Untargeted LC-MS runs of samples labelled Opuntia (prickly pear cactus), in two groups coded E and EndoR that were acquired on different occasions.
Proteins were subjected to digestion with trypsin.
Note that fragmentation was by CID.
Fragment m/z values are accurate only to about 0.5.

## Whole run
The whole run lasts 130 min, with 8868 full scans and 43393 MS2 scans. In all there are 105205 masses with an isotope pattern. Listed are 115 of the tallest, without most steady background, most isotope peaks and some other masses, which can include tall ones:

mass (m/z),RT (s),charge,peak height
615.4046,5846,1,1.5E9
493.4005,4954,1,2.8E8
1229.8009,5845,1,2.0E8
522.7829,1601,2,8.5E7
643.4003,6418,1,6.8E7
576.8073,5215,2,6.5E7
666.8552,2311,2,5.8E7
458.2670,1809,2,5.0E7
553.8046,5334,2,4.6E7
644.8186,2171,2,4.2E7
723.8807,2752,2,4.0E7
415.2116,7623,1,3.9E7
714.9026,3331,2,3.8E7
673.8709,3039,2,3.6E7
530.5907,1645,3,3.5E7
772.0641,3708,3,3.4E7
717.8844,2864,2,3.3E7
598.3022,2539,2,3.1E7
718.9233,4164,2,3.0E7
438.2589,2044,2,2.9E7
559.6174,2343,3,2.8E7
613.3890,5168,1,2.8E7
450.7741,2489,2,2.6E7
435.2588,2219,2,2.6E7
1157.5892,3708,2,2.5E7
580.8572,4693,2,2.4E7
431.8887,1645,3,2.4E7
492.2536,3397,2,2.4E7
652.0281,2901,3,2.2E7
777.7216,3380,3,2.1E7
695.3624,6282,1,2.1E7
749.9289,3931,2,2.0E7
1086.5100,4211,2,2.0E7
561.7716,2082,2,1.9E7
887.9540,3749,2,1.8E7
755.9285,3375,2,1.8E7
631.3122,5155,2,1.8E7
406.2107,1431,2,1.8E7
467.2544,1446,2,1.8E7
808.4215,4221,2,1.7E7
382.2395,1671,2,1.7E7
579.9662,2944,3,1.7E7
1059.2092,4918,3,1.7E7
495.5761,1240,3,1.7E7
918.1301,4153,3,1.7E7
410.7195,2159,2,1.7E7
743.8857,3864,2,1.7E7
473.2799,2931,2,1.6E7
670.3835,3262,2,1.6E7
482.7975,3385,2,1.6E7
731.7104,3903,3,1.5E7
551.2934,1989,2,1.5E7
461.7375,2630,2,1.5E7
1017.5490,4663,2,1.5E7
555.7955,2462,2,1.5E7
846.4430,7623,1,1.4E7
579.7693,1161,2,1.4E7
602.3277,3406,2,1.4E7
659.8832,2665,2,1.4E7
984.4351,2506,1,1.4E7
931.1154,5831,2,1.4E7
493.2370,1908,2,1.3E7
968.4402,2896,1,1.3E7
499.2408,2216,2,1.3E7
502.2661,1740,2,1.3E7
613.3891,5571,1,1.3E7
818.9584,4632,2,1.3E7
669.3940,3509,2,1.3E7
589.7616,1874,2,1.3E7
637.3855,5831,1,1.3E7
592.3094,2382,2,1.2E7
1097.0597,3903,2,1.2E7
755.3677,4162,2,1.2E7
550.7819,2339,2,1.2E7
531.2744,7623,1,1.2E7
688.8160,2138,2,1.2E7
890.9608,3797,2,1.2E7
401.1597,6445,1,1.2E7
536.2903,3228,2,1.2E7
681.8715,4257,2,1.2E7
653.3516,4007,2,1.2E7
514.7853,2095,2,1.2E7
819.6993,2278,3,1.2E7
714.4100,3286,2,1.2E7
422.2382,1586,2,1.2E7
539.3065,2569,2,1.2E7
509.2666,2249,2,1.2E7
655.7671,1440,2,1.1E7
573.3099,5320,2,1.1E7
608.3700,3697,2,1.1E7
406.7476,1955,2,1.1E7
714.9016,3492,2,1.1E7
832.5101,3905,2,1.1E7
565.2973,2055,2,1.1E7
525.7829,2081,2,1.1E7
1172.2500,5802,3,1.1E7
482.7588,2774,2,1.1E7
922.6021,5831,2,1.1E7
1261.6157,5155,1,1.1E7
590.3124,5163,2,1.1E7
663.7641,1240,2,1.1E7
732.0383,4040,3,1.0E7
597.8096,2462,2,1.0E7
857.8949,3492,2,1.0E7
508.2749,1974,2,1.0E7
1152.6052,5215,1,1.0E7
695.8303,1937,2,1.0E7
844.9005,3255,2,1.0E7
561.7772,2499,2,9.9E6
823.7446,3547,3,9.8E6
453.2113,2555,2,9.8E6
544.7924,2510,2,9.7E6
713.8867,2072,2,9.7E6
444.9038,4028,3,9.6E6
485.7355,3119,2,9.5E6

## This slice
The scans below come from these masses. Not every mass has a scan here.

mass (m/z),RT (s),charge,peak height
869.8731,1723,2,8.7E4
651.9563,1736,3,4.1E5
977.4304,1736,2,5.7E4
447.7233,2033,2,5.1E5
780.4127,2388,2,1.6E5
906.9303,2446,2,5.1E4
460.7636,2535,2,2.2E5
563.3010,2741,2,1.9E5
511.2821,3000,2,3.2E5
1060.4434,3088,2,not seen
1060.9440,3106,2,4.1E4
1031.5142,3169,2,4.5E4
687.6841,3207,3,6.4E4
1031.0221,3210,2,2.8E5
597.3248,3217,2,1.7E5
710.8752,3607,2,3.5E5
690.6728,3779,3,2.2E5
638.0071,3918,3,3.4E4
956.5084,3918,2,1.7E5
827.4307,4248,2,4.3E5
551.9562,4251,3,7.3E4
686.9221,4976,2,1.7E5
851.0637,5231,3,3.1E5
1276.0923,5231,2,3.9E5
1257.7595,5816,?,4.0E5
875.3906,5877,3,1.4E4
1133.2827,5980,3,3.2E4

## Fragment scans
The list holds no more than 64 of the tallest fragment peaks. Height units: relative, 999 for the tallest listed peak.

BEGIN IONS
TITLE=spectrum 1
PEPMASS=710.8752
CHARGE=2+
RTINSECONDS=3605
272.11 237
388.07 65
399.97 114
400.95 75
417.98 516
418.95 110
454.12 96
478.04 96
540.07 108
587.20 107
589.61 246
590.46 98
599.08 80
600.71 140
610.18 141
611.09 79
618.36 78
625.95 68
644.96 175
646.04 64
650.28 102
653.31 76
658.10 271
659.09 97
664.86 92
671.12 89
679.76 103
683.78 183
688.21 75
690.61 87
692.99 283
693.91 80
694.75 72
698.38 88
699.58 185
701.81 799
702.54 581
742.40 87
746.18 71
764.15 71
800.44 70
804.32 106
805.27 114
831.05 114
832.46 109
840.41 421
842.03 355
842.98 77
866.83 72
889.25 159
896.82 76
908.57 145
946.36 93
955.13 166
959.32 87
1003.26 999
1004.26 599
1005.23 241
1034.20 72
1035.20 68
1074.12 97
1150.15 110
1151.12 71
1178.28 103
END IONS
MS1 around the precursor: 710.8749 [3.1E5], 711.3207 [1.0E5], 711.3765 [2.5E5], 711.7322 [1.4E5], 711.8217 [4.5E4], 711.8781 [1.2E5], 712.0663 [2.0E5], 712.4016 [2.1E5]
Assignment: DSNTPTFATVVLR
Estimated confidence: 0.99
Fragment assignments: y9 1003.26; precursor-H2O²⁺ 701.81; y9 iso1 1004.26; precursor-NH3²⁺ 702.54; b4 417.98; y6 658.10; y8-NH3 889.25; y7 805.27; b4-H2O 399.97; b4 iso1 418.95; y5 587.20; y6 iso1 659.09; b6-NH3 599.08; y12²⁺ 653.31; b10 1034.20; b7-NH3 746.18

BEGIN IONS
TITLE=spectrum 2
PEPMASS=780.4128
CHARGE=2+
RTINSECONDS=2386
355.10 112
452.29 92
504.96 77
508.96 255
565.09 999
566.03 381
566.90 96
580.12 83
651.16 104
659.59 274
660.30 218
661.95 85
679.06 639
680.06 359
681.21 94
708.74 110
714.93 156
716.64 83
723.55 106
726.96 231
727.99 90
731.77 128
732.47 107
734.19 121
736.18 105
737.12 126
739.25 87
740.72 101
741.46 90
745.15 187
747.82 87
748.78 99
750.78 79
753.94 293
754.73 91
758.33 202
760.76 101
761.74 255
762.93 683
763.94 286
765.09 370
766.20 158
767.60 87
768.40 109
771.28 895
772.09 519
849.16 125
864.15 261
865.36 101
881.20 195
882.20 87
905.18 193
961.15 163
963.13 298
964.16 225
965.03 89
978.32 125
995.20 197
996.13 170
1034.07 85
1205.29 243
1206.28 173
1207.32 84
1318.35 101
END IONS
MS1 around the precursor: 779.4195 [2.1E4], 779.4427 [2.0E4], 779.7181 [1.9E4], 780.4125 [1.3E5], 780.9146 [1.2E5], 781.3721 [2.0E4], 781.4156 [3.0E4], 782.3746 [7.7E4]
Assignment: QLLGGGANAVNPGYTK
Estimated confidence: 0.99
Fragment assignments: y5 565.09; precursor-H2O²⁺ 771.28; y6 679.06; y5 iso1 566.03; y6 iso1 680.06; y9 963.13; y14²⁺ 659.59; b10-NH3 864.15; b6-NH3 508.96; y13 1205.29; y9 iso1 964.16; b11 995.20; b10 881.20; y13 iso1 1206.28; b11-NH3 978.32; y8 849.16; b3 355.10; y14 1318.35; b10 iso1 882.20; b7-NH3 580.12

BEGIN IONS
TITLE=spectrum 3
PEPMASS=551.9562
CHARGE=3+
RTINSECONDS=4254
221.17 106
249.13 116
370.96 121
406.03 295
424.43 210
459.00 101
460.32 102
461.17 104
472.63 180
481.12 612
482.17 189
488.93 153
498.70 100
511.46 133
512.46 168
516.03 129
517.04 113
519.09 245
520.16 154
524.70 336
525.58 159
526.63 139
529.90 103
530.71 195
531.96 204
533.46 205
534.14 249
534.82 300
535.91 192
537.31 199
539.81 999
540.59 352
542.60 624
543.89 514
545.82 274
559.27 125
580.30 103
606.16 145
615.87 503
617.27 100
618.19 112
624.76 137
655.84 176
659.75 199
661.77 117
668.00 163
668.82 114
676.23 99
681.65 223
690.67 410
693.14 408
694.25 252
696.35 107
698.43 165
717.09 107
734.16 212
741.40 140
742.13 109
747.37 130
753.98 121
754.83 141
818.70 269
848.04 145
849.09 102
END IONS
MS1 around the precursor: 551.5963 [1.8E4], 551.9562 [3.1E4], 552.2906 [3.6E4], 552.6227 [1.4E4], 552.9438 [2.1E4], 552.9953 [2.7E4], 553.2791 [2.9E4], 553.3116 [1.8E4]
Assignment: TPM[Oxidation]GGFLGALSSLSATK
Estimated confidence: 0.65
Not ruled out: something unlisted - 0.35
Fragment assignments: b10²⁺ 481.12; b13-H2O²⁺ 615.87; y7 693.14; b11²⁺ or y11²⁺ 524.70; y4 406.03; y5 519.09; y6 606.16; b13²⁺ 624.76

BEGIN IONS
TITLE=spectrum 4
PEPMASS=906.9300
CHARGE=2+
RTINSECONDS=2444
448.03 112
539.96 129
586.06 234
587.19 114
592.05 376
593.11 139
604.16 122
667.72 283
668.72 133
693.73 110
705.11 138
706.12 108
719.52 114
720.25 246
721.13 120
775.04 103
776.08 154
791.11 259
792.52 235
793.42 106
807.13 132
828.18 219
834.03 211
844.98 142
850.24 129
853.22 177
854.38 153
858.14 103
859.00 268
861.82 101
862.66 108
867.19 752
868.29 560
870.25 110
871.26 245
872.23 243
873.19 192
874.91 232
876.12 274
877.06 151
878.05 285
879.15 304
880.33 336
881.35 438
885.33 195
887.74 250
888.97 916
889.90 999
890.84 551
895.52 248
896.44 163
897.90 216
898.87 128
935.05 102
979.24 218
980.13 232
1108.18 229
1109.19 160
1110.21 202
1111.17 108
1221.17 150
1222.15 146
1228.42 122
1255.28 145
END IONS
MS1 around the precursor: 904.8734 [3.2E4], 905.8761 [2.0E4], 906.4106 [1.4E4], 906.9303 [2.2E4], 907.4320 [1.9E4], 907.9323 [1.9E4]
Assignment: EVEEAFETSAQGSTSIK
Estimated confidence: 0.99
Fragment assignments: y6 592.05; y9 878.05; y8 791.11; y7 720.25; y11 1108.18; y10 979.24; precursor-H2O²⁺ 897.90; b7 834.03; y11 iso1 1109.19; b11 1221.17; y12 1255.28; y6 iso1 593.11; b6 705.11; b5-H2O 539.96; y7 iso1 721.13; y4 448.03; b8 935.05

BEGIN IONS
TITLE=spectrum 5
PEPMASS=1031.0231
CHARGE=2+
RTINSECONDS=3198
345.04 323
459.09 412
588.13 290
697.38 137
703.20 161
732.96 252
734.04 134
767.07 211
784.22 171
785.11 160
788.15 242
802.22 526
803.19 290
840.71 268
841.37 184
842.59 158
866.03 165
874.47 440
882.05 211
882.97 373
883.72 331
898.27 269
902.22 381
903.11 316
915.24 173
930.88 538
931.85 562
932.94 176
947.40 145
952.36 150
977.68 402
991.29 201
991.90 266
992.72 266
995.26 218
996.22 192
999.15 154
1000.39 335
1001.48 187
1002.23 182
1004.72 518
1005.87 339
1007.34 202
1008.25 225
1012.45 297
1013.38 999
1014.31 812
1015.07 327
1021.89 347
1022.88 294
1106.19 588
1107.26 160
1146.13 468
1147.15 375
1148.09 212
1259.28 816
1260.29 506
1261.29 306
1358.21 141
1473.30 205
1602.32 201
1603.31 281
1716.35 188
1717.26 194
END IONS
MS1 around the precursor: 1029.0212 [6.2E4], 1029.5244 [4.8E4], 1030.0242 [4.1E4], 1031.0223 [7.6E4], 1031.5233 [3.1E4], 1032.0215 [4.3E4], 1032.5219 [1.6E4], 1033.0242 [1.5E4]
Assignment: TVLTSSNVLDENSLENPTK
Estimated confidence: 0.99
Fragment assignments: y11 1259.28; y17²⁺ 930.88; b8 802.22; y11 iso1 1260.29; y16²⁺ 874.47; y4 459.09; y8 902.22; precursor-H2O²⁺ 1021.89; y3 345.04; b8 iso1 803.19; y5 588.13; b9-NH3 898.27; y7 788.15; b9 915.24; b8-H2O 784.22; b7 703.20

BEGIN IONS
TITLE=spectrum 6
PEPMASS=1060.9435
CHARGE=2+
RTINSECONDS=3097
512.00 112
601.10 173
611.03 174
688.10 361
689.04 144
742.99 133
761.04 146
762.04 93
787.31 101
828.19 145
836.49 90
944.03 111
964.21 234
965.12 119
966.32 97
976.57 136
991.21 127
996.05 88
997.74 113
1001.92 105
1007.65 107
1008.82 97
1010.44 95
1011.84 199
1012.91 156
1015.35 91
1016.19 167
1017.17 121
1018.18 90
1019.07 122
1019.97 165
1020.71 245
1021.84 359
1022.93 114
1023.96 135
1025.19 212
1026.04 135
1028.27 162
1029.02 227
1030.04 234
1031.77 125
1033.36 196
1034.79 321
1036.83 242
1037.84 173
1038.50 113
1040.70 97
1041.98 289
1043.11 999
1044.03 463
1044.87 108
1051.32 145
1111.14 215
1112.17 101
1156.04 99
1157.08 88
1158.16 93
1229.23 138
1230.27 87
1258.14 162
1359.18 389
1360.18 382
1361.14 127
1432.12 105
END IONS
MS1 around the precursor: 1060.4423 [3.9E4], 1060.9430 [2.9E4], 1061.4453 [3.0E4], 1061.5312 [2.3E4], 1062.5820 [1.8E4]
Assignment: ADDGSDTVTFM[Oxidation]FESPNQDK at M+1
Estimated confidence: 0.55
Not ruled out: something unlisted - 0.45
Fragment assignments: y11 1359.18; y11 iso1 1360.18; y6 688.10; y8 964.21; y9 1111.14; y5 601.10; y10 1258.14; b8 761.04; precursor-H2O²⁺ 1051.32; y6 iso1 689.04; b8-H2O 742.99; b10-H2O 991.21; y8 iso1 965.12; b13 1432.12; y9 iso1 1112.17; b11 1156.04; b8 iso1 762.04; b11 iso1 1157.08

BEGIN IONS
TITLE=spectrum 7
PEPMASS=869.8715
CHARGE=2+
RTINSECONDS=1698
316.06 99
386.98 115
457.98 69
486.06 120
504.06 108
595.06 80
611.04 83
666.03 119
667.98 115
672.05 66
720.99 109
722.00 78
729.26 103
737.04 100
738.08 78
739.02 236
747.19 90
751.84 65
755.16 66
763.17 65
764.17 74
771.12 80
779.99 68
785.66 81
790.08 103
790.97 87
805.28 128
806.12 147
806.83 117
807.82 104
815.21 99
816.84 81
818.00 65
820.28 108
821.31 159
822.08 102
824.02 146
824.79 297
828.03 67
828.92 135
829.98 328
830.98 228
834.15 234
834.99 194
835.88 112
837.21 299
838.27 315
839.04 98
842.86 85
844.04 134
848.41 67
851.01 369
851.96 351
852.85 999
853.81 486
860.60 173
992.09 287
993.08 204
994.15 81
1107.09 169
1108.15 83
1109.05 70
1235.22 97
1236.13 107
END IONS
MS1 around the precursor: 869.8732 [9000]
Assignment: EM[Oxidation]GAVQDPASAADM[Oxidation]ASR
Estimated confidence: 0.99
Fragment assignments: y10 992.09; y10 iso1 993.08; precursor-H2O²⁺ 860.60; y11 1107.09; y8-H2O 806.12; y8 824.02; b8 844.04; y16²⁺ 805.28; b5-H2O 486.06; y6 666.03; b4-H2O 386.98; b5 504.06; y7 737.04; y12 1235.22; b7 747.19; y11 iso1 1108.15; y5 595.06

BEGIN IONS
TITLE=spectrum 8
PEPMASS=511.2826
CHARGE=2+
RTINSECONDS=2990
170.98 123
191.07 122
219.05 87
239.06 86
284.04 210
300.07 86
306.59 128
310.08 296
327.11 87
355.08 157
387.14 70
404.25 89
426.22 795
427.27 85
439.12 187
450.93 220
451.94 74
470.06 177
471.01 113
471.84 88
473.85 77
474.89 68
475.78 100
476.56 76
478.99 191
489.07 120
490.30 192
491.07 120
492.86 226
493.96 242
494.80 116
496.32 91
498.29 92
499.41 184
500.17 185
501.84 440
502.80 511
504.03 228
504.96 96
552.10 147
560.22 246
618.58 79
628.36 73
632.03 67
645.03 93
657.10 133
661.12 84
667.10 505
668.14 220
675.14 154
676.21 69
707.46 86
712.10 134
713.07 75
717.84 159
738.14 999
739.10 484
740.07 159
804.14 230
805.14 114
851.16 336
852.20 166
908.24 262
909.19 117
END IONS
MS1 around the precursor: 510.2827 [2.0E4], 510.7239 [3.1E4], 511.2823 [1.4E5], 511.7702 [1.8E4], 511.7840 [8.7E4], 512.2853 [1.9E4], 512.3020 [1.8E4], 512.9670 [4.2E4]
Assignment: LGIAEVEYK
Estimated confidence: 0.98
Fragment assignments: y6 738.14; y7²⁺ 426.22; y5 667.10; y6 iso1 739.10; precursor-H2O²⁺ 501.84; y7 851.16; y2 310.08; y8 908.24; y5 iso1 668.14; b3 284.04; y3 439.12; y7 iso1 852.20; b4 355.08; b7 712.10; b2 170.98; y8 iso1 909.19; b7 iso1 713.07

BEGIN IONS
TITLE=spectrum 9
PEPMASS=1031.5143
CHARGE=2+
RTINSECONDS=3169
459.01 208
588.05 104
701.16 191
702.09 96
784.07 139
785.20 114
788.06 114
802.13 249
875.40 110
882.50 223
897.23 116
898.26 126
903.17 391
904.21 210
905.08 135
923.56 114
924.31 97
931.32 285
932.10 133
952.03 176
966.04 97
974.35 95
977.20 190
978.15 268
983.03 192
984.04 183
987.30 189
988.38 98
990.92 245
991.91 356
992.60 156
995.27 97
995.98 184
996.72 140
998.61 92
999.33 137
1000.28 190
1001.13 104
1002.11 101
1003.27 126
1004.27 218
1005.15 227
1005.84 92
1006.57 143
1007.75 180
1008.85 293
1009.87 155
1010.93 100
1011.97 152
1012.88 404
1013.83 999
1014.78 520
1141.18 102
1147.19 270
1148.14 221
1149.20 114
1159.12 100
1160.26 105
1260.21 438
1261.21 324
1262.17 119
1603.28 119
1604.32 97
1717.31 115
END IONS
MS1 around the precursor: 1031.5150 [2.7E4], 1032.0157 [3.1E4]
Relative to scan 5, the neutral mass is about 0.98 Da heavier. Recurring here: that scan's b8, y4, y5, y7 and y17²⁺.
Assignment: TVLTSSNVLDEN[Deamidated]SLENPTK
Estimated confidence: 0.95
Fragment assignments: y11 1260.21; y8 903.17; y11 iso1 1261.21; y17²⁺ 931.32; y10 1147.19; b8 802.13; y10 iso1 1148.14; y8 iso1 904.21; y4 459.01; y6 701.16; b9-NH3 898.26; b9-H2O 897.23; y7 788.06; y5 588.05; y6 iso1 702.09

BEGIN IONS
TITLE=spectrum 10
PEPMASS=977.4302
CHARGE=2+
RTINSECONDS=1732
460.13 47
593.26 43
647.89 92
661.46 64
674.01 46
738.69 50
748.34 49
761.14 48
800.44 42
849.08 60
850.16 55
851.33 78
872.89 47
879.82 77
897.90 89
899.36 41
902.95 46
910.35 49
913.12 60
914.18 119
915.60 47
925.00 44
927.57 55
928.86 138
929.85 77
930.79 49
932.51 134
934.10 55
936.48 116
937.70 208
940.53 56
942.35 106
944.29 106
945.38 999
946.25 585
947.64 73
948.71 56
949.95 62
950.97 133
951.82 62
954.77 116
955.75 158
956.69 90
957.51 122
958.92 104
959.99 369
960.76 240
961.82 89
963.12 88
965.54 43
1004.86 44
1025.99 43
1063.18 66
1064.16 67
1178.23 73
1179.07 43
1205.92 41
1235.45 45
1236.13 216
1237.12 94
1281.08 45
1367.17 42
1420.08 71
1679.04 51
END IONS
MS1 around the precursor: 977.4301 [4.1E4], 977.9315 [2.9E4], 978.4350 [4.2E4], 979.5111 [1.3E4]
Assignment: M[Oxidation]QEENKDAC[Carbamidomethyl]ATAEALEK
Estimated confidence: 0.90
Fragment assignments: b8-NH3 945.38; b8-NH3 iso1 946.25; b8-H2O 944.29; b11²⁺ or b5 647.89; a6 748.34; y4 460.13

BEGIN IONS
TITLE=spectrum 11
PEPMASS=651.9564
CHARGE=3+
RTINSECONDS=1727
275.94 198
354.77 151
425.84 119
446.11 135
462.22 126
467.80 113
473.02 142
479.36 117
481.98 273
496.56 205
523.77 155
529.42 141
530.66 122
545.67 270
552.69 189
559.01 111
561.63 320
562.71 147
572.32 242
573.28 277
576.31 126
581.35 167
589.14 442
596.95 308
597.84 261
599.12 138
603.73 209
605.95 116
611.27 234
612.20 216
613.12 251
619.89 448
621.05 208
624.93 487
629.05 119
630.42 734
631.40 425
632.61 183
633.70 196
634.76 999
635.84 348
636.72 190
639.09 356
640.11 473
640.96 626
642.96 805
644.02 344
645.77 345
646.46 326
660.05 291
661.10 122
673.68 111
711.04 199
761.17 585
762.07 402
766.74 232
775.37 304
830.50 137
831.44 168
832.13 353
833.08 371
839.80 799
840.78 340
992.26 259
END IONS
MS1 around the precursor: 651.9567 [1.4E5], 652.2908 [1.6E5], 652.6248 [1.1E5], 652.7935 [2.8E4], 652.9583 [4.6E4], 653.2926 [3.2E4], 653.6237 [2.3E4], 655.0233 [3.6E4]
Assignment: M[Oxidation]QEENKDAC[Carbamidomethyl]ATAEALEK
Estimated confidence: 0.99
Fragment assignments: y15²⁺ or b15²⁺ 839.80; y7 761.17; y5 589.14; y8 832.13; precursor-H2O³⁺ 645.77; b9²⁺ 561.63; b10²⁺ 596.95; y14²⁺ 775.37; y6 660.05; b8²⁺ 481.98; y9 992.26; y9²⁺ 496.56; y13²⁺ 711.04; y2 or b2 275.94; b9-H2O²⁺ 552.69; b7²⁺ 446.11; y6 iso1 661.10

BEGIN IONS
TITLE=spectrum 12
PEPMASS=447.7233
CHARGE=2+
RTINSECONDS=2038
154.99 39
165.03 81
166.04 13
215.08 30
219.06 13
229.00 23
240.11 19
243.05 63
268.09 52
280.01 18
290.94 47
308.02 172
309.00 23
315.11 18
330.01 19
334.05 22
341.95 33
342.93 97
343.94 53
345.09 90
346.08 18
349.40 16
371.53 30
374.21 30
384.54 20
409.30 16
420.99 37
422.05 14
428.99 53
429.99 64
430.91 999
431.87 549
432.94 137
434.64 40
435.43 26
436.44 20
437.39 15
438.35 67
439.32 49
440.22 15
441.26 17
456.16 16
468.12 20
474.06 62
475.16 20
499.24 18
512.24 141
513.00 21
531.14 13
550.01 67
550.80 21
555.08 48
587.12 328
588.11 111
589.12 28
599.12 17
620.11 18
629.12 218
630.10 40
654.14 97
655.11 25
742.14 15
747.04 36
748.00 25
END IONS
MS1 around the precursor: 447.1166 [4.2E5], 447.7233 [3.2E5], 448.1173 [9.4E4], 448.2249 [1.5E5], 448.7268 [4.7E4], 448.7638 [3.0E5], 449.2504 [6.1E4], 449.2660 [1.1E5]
Assignment: FC[Carbamidomethyl]LEPTK
Estimated confidence: 0.95
Fragment assignments: y5 587.12; b5-H2O 629.12; b2 308.02; y5 iso1 588.11; y3 345.09; b4 550.01; y4 474.06; b5-H2O iso1 630.10; b3 420.99; y4 iso1 475.16; b3 iso1 422.05

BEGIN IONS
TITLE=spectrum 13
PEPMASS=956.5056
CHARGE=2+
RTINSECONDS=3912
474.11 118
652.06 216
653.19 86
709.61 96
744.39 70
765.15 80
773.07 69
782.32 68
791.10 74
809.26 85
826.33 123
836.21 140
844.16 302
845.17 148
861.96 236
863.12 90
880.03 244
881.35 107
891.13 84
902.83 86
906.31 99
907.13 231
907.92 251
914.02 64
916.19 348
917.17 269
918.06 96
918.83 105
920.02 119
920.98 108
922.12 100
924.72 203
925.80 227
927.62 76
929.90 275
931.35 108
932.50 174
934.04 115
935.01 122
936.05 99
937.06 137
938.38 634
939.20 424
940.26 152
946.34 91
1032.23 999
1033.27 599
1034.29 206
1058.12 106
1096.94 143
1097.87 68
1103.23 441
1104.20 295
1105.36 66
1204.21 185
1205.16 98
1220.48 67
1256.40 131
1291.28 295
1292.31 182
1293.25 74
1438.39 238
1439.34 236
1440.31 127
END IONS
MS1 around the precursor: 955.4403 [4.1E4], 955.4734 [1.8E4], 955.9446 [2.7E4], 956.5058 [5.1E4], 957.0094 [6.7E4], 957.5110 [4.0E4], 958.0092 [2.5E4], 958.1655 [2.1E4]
Assignment: ISSSVFSTAPVAIYQVDK
Estimated confidence: 0.90
Fragment assignments: y9 1032.23; y9 iso1 1033.27; y10 1103.23; y12 1291.28; y10 iso1 1104.20; b9 880.03; y13 1438.39; b9-H2O 861.96; y13 iso1 1439.34; y5 652.06; y11 1204.21; y12 iso1 1292.31; y7 836.21; b5 474.11; b11-H2O 1058.12; y11 iso1 1205.16; b9-H2O iso1 863.12; y5 iso1 653.19; b8 809.26; y6 765.15; b8-H2O 791.10

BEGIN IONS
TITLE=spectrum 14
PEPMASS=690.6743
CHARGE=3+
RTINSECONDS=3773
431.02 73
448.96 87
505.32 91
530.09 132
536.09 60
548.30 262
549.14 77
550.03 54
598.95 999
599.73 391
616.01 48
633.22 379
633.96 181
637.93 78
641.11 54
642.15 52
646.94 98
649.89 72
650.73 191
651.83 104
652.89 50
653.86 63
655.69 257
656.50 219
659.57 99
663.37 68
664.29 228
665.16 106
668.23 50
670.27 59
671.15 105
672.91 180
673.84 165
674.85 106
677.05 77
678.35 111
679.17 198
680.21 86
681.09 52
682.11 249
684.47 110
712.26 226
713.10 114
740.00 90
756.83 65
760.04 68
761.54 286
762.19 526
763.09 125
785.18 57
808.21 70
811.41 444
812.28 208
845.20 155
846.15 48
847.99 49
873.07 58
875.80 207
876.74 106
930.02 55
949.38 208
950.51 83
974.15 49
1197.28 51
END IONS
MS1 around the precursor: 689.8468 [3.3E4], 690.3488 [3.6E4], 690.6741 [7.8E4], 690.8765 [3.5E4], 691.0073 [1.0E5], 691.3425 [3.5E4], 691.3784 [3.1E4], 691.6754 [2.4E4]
Assignment: GDFEVVLITSDRDEEAFK
Estimated confidence: 0.99
Fragment assignments: y10²⁺ 598.95; y13²⁺ 762.19; y14²⁺ 811.41; b5 548.30; y11²⁺ 655.69; y12²⁺ 712.26; y16²⁺ 949.38; y15²⁺ 875.80; y8²⁺ 505.32; b5 iso1 549.14

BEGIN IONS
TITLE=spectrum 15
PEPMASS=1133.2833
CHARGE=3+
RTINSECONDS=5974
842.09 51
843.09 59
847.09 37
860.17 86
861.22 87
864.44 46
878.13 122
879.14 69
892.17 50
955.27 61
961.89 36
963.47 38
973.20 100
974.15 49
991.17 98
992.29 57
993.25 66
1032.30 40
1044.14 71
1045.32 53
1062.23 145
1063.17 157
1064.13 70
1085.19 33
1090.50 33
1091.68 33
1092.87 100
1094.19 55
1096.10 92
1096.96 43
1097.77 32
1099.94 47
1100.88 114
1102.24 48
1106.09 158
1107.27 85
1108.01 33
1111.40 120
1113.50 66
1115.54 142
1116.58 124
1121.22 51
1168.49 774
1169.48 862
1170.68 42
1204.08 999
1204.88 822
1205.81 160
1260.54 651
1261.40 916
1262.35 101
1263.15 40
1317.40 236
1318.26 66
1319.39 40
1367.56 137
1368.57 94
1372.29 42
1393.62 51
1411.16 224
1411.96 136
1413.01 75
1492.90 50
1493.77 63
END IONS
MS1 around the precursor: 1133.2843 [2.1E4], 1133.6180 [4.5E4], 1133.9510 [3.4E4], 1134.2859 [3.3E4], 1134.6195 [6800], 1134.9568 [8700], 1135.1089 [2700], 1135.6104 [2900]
Assignment: VVSQYSTLLAPLAVDAVLSVVDPAKPDM[Oxidation]VDLR
Estimated confidence: 0.90
Fragment assignments: y23²⁺ 1204.08; b23²⁺ 1169.48; y22²⁺ 1168.49; y24²⁺ 1260.54; b26²⁺ or y25²⁺ 1317.40; y27²⁺ 1411.16; y20²⁺ or b21²⁺ 1063.17; b10 1062.23; y26²⁺ 1367.56; b8 878.13; b9-H2O 973.20; b9 991.17; y7 861.22; b8-H2O 860.17; b8 iso1 879.14; y7-H2O 843.09; b9 iso1 992.29; b9-H2O iso1 974.15

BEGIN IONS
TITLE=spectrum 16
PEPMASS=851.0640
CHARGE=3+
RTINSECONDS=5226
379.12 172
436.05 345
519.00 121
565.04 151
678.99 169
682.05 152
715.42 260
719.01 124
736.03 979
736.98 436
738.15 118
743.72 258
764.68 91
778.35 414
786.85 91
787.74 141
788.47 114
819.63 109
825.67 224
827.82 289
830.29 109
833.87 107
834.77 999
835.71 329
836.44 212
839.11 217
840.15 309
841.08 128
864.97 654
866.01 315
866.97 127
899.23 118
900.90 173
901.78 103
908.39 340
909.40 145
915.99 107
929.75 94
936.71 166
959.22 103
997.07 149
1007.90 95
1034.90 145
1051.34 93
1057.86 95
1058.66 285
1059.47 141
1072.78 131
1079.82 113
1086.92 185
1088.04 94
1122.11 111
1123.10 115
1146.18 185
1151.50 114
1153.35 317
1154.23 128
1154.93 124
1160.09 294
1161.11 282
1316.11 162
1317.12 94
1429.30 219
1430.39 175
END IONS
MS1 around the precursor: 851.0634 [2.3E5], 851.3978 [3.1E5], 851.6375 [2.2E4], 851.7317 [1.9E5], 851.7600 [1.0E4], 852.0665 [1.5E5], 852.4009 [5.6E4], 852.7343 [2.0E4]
Assignment: SGVFGAYNYDELLGSLEGNEGFGR
Estimated confidence: 0.99
Fragment assignments: b16-H2O²⁺ 834.77; y7 736.03; y8 864.97; y7 iso1 736.98; b15-H2O²⁺ 778.35; y4 436.05; b17²⁺ 908.39; y8 iso1 866.01; b13²⁺ 715.42; b14²⁺ 743.72; b13 1429.30; b21²⁺ 1086.92; b13 iso1 1430.39; y3 379.12; y6 678.99; b18²⁺ 936.71; b12 1316.11; b7 682.05; y5 565.04; y15-H2O²⁺ or b15²⁺ 787.74; y7-NH3 719.01; b6 519.00; b17-H2O²⁺ 899.23; y11 1122.11; b9 959.22; b12 iso1 1317.12

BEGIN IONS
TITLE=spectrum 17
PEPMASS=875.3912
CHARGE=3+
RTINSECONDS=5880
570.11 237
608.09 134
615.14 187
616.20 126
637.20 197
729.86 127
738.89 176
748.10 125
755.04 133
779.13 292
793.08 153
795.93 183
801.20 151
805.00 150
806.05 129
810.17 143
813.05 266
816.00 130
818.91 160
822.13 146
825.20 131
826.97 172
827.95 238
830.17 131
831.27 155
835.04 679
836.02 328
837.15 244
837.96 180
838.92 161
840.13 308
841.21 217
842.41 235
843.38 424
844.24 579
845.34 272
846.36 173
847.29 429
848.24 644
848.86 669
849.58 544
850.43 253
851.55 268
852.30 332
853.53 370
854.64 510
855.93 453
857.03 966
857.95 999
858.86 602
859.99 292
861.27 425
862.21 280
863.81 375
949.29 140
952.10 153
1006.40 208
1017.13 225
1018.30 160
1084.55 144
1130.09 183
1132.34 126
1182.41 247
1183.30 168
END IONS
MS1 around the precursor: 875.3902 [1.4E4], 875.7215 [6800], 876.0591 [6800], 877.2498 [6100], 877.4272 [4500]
Assignment: EIVNEDFGDGIM[Oxidation]SAIDFFC[Carbamidomethyl]SVDK
Estimated confidence: 0.90
Fragment assignments: b7 847.29; y15²⁺ 861.27; y5 608.09; b14²⁺ 748.10

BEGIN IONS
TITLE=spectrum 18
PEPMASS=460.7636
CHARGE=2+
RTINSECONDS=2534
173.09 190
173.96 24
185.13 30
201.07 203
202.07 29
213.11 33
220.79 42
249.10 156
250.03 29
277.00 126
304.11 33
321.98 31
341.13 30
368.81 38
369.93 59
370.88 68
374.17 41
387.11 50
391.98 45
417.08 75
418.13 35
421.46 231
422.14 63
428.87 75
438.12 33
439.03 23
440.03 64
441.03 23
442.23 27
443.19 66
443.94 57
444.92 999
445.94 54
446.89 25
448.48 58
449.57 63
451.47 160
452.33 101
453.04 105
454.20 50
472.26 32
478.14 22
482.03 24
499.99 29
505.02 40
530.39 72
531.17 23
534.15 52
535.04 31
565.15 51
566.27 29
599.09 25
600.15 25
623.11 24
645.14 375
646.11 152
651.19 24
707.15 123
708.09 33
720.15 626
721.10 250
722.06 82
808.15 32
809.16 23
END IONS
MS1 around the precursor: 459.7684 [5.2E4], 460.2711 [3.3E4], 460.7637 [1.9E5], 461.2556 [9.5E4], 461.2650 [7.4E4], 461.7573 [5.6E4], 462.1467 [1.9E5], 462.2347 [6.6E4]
Assignment: TVGEIVFR
Estimated confidence: 0.25
Not ruled out: something unlisted - 0.75
Fragment assignments: y6 720.15; y6 iso1 721.10; y3 421.46; b2 201.07; a2 173.09; precursor-H2O²⁺ 451.47; b4 387.11; y2-H2O 304.11

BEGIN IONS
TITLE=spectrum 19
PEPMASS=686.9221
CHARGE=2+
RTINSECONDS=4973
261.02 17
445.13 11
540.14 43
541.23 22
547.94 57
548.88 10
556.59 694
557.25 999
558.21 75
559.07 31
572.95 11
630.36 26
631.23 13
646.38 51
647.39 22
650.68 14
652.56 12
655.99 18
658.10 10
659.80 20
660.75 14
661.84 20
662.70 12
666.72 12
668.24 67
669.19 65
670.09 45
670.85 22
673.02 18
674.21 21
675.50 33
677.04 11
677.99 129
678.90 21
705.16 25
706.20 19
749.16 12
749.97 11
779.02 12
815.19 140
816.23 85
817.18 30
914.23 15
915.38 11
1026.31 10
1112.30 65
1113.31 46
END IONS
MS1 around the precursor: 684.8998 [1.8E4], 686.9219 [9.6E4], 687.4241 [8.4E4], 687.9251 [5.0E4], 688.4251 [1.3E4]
Assignment: IFPTVFPALLVR
Estimated confidence: 0.90
Fragment assignments: y10²⁺ 557.25; y7 815.19; precursor-H2O²⁺ 677.99; y7 iso1 816.23; y6 668.24; y10 1112.30; y10 iso1 1113.31; b5-H2O 540.14; y11²⁺ 630.36; b6 705.16

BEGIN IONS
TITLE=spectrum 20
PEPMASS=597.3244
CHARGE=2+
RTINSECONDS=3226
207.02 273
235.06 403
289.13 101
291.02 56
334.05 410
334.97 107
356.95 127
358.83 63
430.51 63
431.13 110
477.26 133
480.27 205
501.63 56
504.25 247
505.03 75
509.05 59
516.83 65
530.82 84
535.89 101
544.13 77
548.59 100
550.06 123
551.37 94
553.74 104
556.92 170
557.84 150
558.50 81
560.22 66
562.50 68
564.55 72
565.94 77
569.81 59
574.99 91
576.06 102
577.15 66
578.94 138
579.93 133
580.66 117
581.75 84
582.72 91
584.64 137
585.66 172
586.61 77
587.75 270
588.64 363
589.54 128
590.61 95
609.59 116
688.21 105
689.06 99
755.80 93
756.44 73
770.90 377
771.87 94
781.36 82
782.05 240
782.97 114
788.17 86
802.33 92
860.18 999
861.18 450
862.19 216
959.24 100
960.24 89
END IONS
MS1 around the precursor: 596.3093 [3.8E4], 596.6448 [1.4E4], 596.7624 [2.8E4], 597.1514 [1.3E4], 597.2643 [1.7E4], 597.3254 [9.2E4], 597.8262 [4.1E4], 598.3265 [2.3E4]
Assignment: no confident match

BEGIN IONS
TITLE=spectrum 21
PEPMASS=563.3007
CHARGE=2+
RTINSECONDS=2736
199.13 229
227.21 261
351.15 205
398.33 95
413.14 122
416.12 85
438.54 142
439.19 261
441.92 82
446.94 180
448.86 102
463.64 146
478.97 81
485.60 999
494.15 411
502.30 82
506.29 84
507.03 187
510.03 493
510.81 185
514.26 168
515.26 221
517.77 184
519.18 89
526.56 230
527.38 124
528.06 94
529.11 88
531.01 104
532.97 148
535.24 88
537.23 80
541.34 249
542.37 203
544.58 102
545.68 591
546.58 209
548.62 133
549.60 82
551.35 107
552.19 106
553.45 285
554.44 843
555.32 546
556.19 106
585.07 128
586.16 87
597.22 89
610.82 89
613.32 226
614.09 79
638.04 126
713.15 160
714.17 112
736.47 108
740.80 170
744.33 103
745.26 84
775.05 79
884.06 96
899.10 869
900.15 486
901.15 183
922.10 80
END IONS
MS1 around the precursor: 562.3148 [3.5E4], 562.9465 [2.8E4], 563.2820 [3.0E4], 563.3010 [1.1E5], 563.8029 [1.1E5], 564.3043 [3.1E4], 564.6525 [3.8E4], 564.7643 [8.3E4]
Assignment: LLGEQAYFGK
Estimated confidence: 0.99
Fragment assignments: y8 899.10; precursor-H2O²⁺ 554.44; y8 iso1 900.15; b2 227.21; b5 541.34; a2 199.13; y3 351.15; y4 514.26; b4 413.14

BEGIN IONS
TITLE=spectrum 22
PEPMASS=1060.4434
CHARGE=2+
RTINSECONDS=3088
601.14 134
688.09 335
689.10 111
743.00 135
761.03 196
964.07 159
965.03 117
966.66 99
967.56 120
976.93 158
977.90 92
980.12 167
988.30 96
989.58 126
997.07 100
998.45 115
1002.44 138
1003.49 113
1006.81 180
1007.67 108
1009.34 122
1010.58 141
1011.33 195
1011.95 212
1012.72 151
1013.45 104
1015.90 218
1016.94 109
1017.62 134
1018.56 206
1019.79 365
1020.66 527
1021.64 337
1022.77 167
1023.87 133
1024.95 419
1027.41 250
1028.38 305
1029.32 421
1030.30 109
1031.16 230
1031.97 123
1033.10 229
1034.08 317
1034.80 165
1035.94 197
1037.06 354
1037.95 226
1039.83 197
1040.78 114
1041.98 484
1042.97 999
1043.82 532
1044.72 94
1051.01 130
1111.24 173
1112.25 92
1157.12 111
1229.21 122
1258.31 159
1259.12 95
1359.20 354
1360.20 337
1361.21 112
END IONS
Assignment: ADDGSDTVTFM[Oxidation]FESPNQDK
Estimated confidence: 0.90
Fragment assignments: y18²⁺ 1024.95; y11 1359.20; y11 iso1 1360.20; y6 688.09; b8 761.03; y9 1111.24; y10 1258.31; y8 964.07; b8-H2O 743.00; y5 601.14; b10 1009.34; y8 iso1 965.03; y6 iso1 689.10; y10 iso1 1259.12; y9 iso1 1112.25

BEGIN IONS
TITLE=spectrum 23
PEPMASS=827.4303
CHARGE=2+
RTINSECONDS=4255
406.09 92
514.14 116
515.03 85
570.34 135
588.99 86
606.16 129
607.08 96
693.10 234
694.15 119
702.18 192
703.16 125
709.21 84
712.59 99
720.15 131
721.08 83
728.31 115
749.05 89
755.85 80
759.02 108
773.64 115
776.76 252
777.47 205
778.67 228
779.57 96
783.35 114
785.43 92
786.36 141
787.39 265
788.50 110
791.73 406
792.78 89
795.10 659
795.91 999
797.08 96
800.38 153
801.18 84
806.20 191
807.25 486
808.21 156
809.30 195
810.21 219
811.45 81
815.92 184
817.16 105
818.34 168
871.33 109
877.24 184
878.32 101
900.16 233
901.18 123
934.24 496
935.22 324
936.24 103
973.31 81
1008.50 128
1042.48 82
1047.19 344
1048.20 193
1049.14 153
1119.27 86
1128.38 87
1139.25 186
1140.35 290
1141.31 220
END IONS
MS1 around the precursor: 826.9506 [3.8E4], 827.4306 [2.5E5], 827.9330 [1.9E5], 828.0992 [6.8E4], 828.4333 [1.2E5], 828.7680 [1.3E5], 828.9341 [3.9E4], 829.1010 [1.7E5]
Assignment: TPM[Oxidation]GGFLGALSSLSATK
Estimated confidence: 0.99
Fragment assignments: y10 934.24; y11 1047.19; y10 iso1 935.22; y16²⁺ 776.76; y7 693.10; b7-H2O 702.18; y8 806.20; y9 877.24; precursor-H2O²⁺ 818.34; b7 720.15; y6 606.16; y7 iso1 694.15; y15²⁺ 728.31; y9 iso1 878.32; y4 406.09; b6-H2O 588.99

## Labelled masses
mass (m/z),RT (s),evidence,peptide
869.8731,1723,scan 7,EM[Oxidation]GAVQDPASAADM[Oxidation]ASR
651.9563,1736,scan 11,M[Oxidation]QEENKDAC[Carbamidomethyl]ATAEALEK
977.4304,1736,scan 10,M[Oxidation]QEENKDAC[Carbamidomethyl]ATAEALEK
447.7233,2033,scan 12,FC[Carbamidomethyl]LEPTK
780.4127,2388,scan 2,QLLGGGANAVNPGYTK
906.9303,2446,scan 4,EVEEAFETSAQGSTSIK
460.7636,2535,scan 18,TVGEIVFR (only a guess)
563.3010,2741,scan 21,LLGEQAYFGK
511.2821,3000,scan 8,LGIAEVEYK
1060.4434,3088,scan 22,ADDGSDTVTFM[Oxidation]FESPNQDK
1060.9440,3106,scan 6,ADDGSDTVTFM[Oxidation]FESPNQDK at M+1 (uncertain)
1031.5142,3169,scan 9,TVLTSSNVLDEN[Deamidated]SLENPTK
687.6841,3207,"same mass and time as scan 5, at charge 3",TVLTSSNVLDENSLENPTK
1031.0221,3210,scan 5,TVLTSSNVLDENSLENPTK
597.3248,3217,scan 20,no label
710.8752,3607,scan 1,DSNTPTFATVVLR
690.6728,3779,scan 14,GDFEVVLITSDRDEEAFK
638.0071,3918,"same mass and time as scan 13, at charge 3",ISSSVFSTAPVAIYQVDK
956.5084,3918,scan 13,ISSSVFSTAPVAIYQVDK
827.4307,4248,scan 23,TPM[Oxidation]GGFLGALSSLSATK
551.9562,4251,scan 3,TPM[Oxidation]GGFLGALSSLSATK (uncertain)
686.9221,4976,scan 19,IFPTVFPALLVR
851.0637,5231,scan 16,SGVFGAYNYDELLGSLEGNEGFGR
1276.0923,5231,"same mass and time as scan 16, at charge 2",SGVFGAYNYDELLGSLEGNEGFGR
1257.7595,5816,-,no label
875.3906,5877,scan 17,EIVNEDFGDGIM[Oxidation]SAIDFFC[Carbamidomethyl]SVDK
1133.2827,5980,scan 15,VVSQYSTLLAPLAVDAVLSVVDPAKPDM[Oxidation]VDLR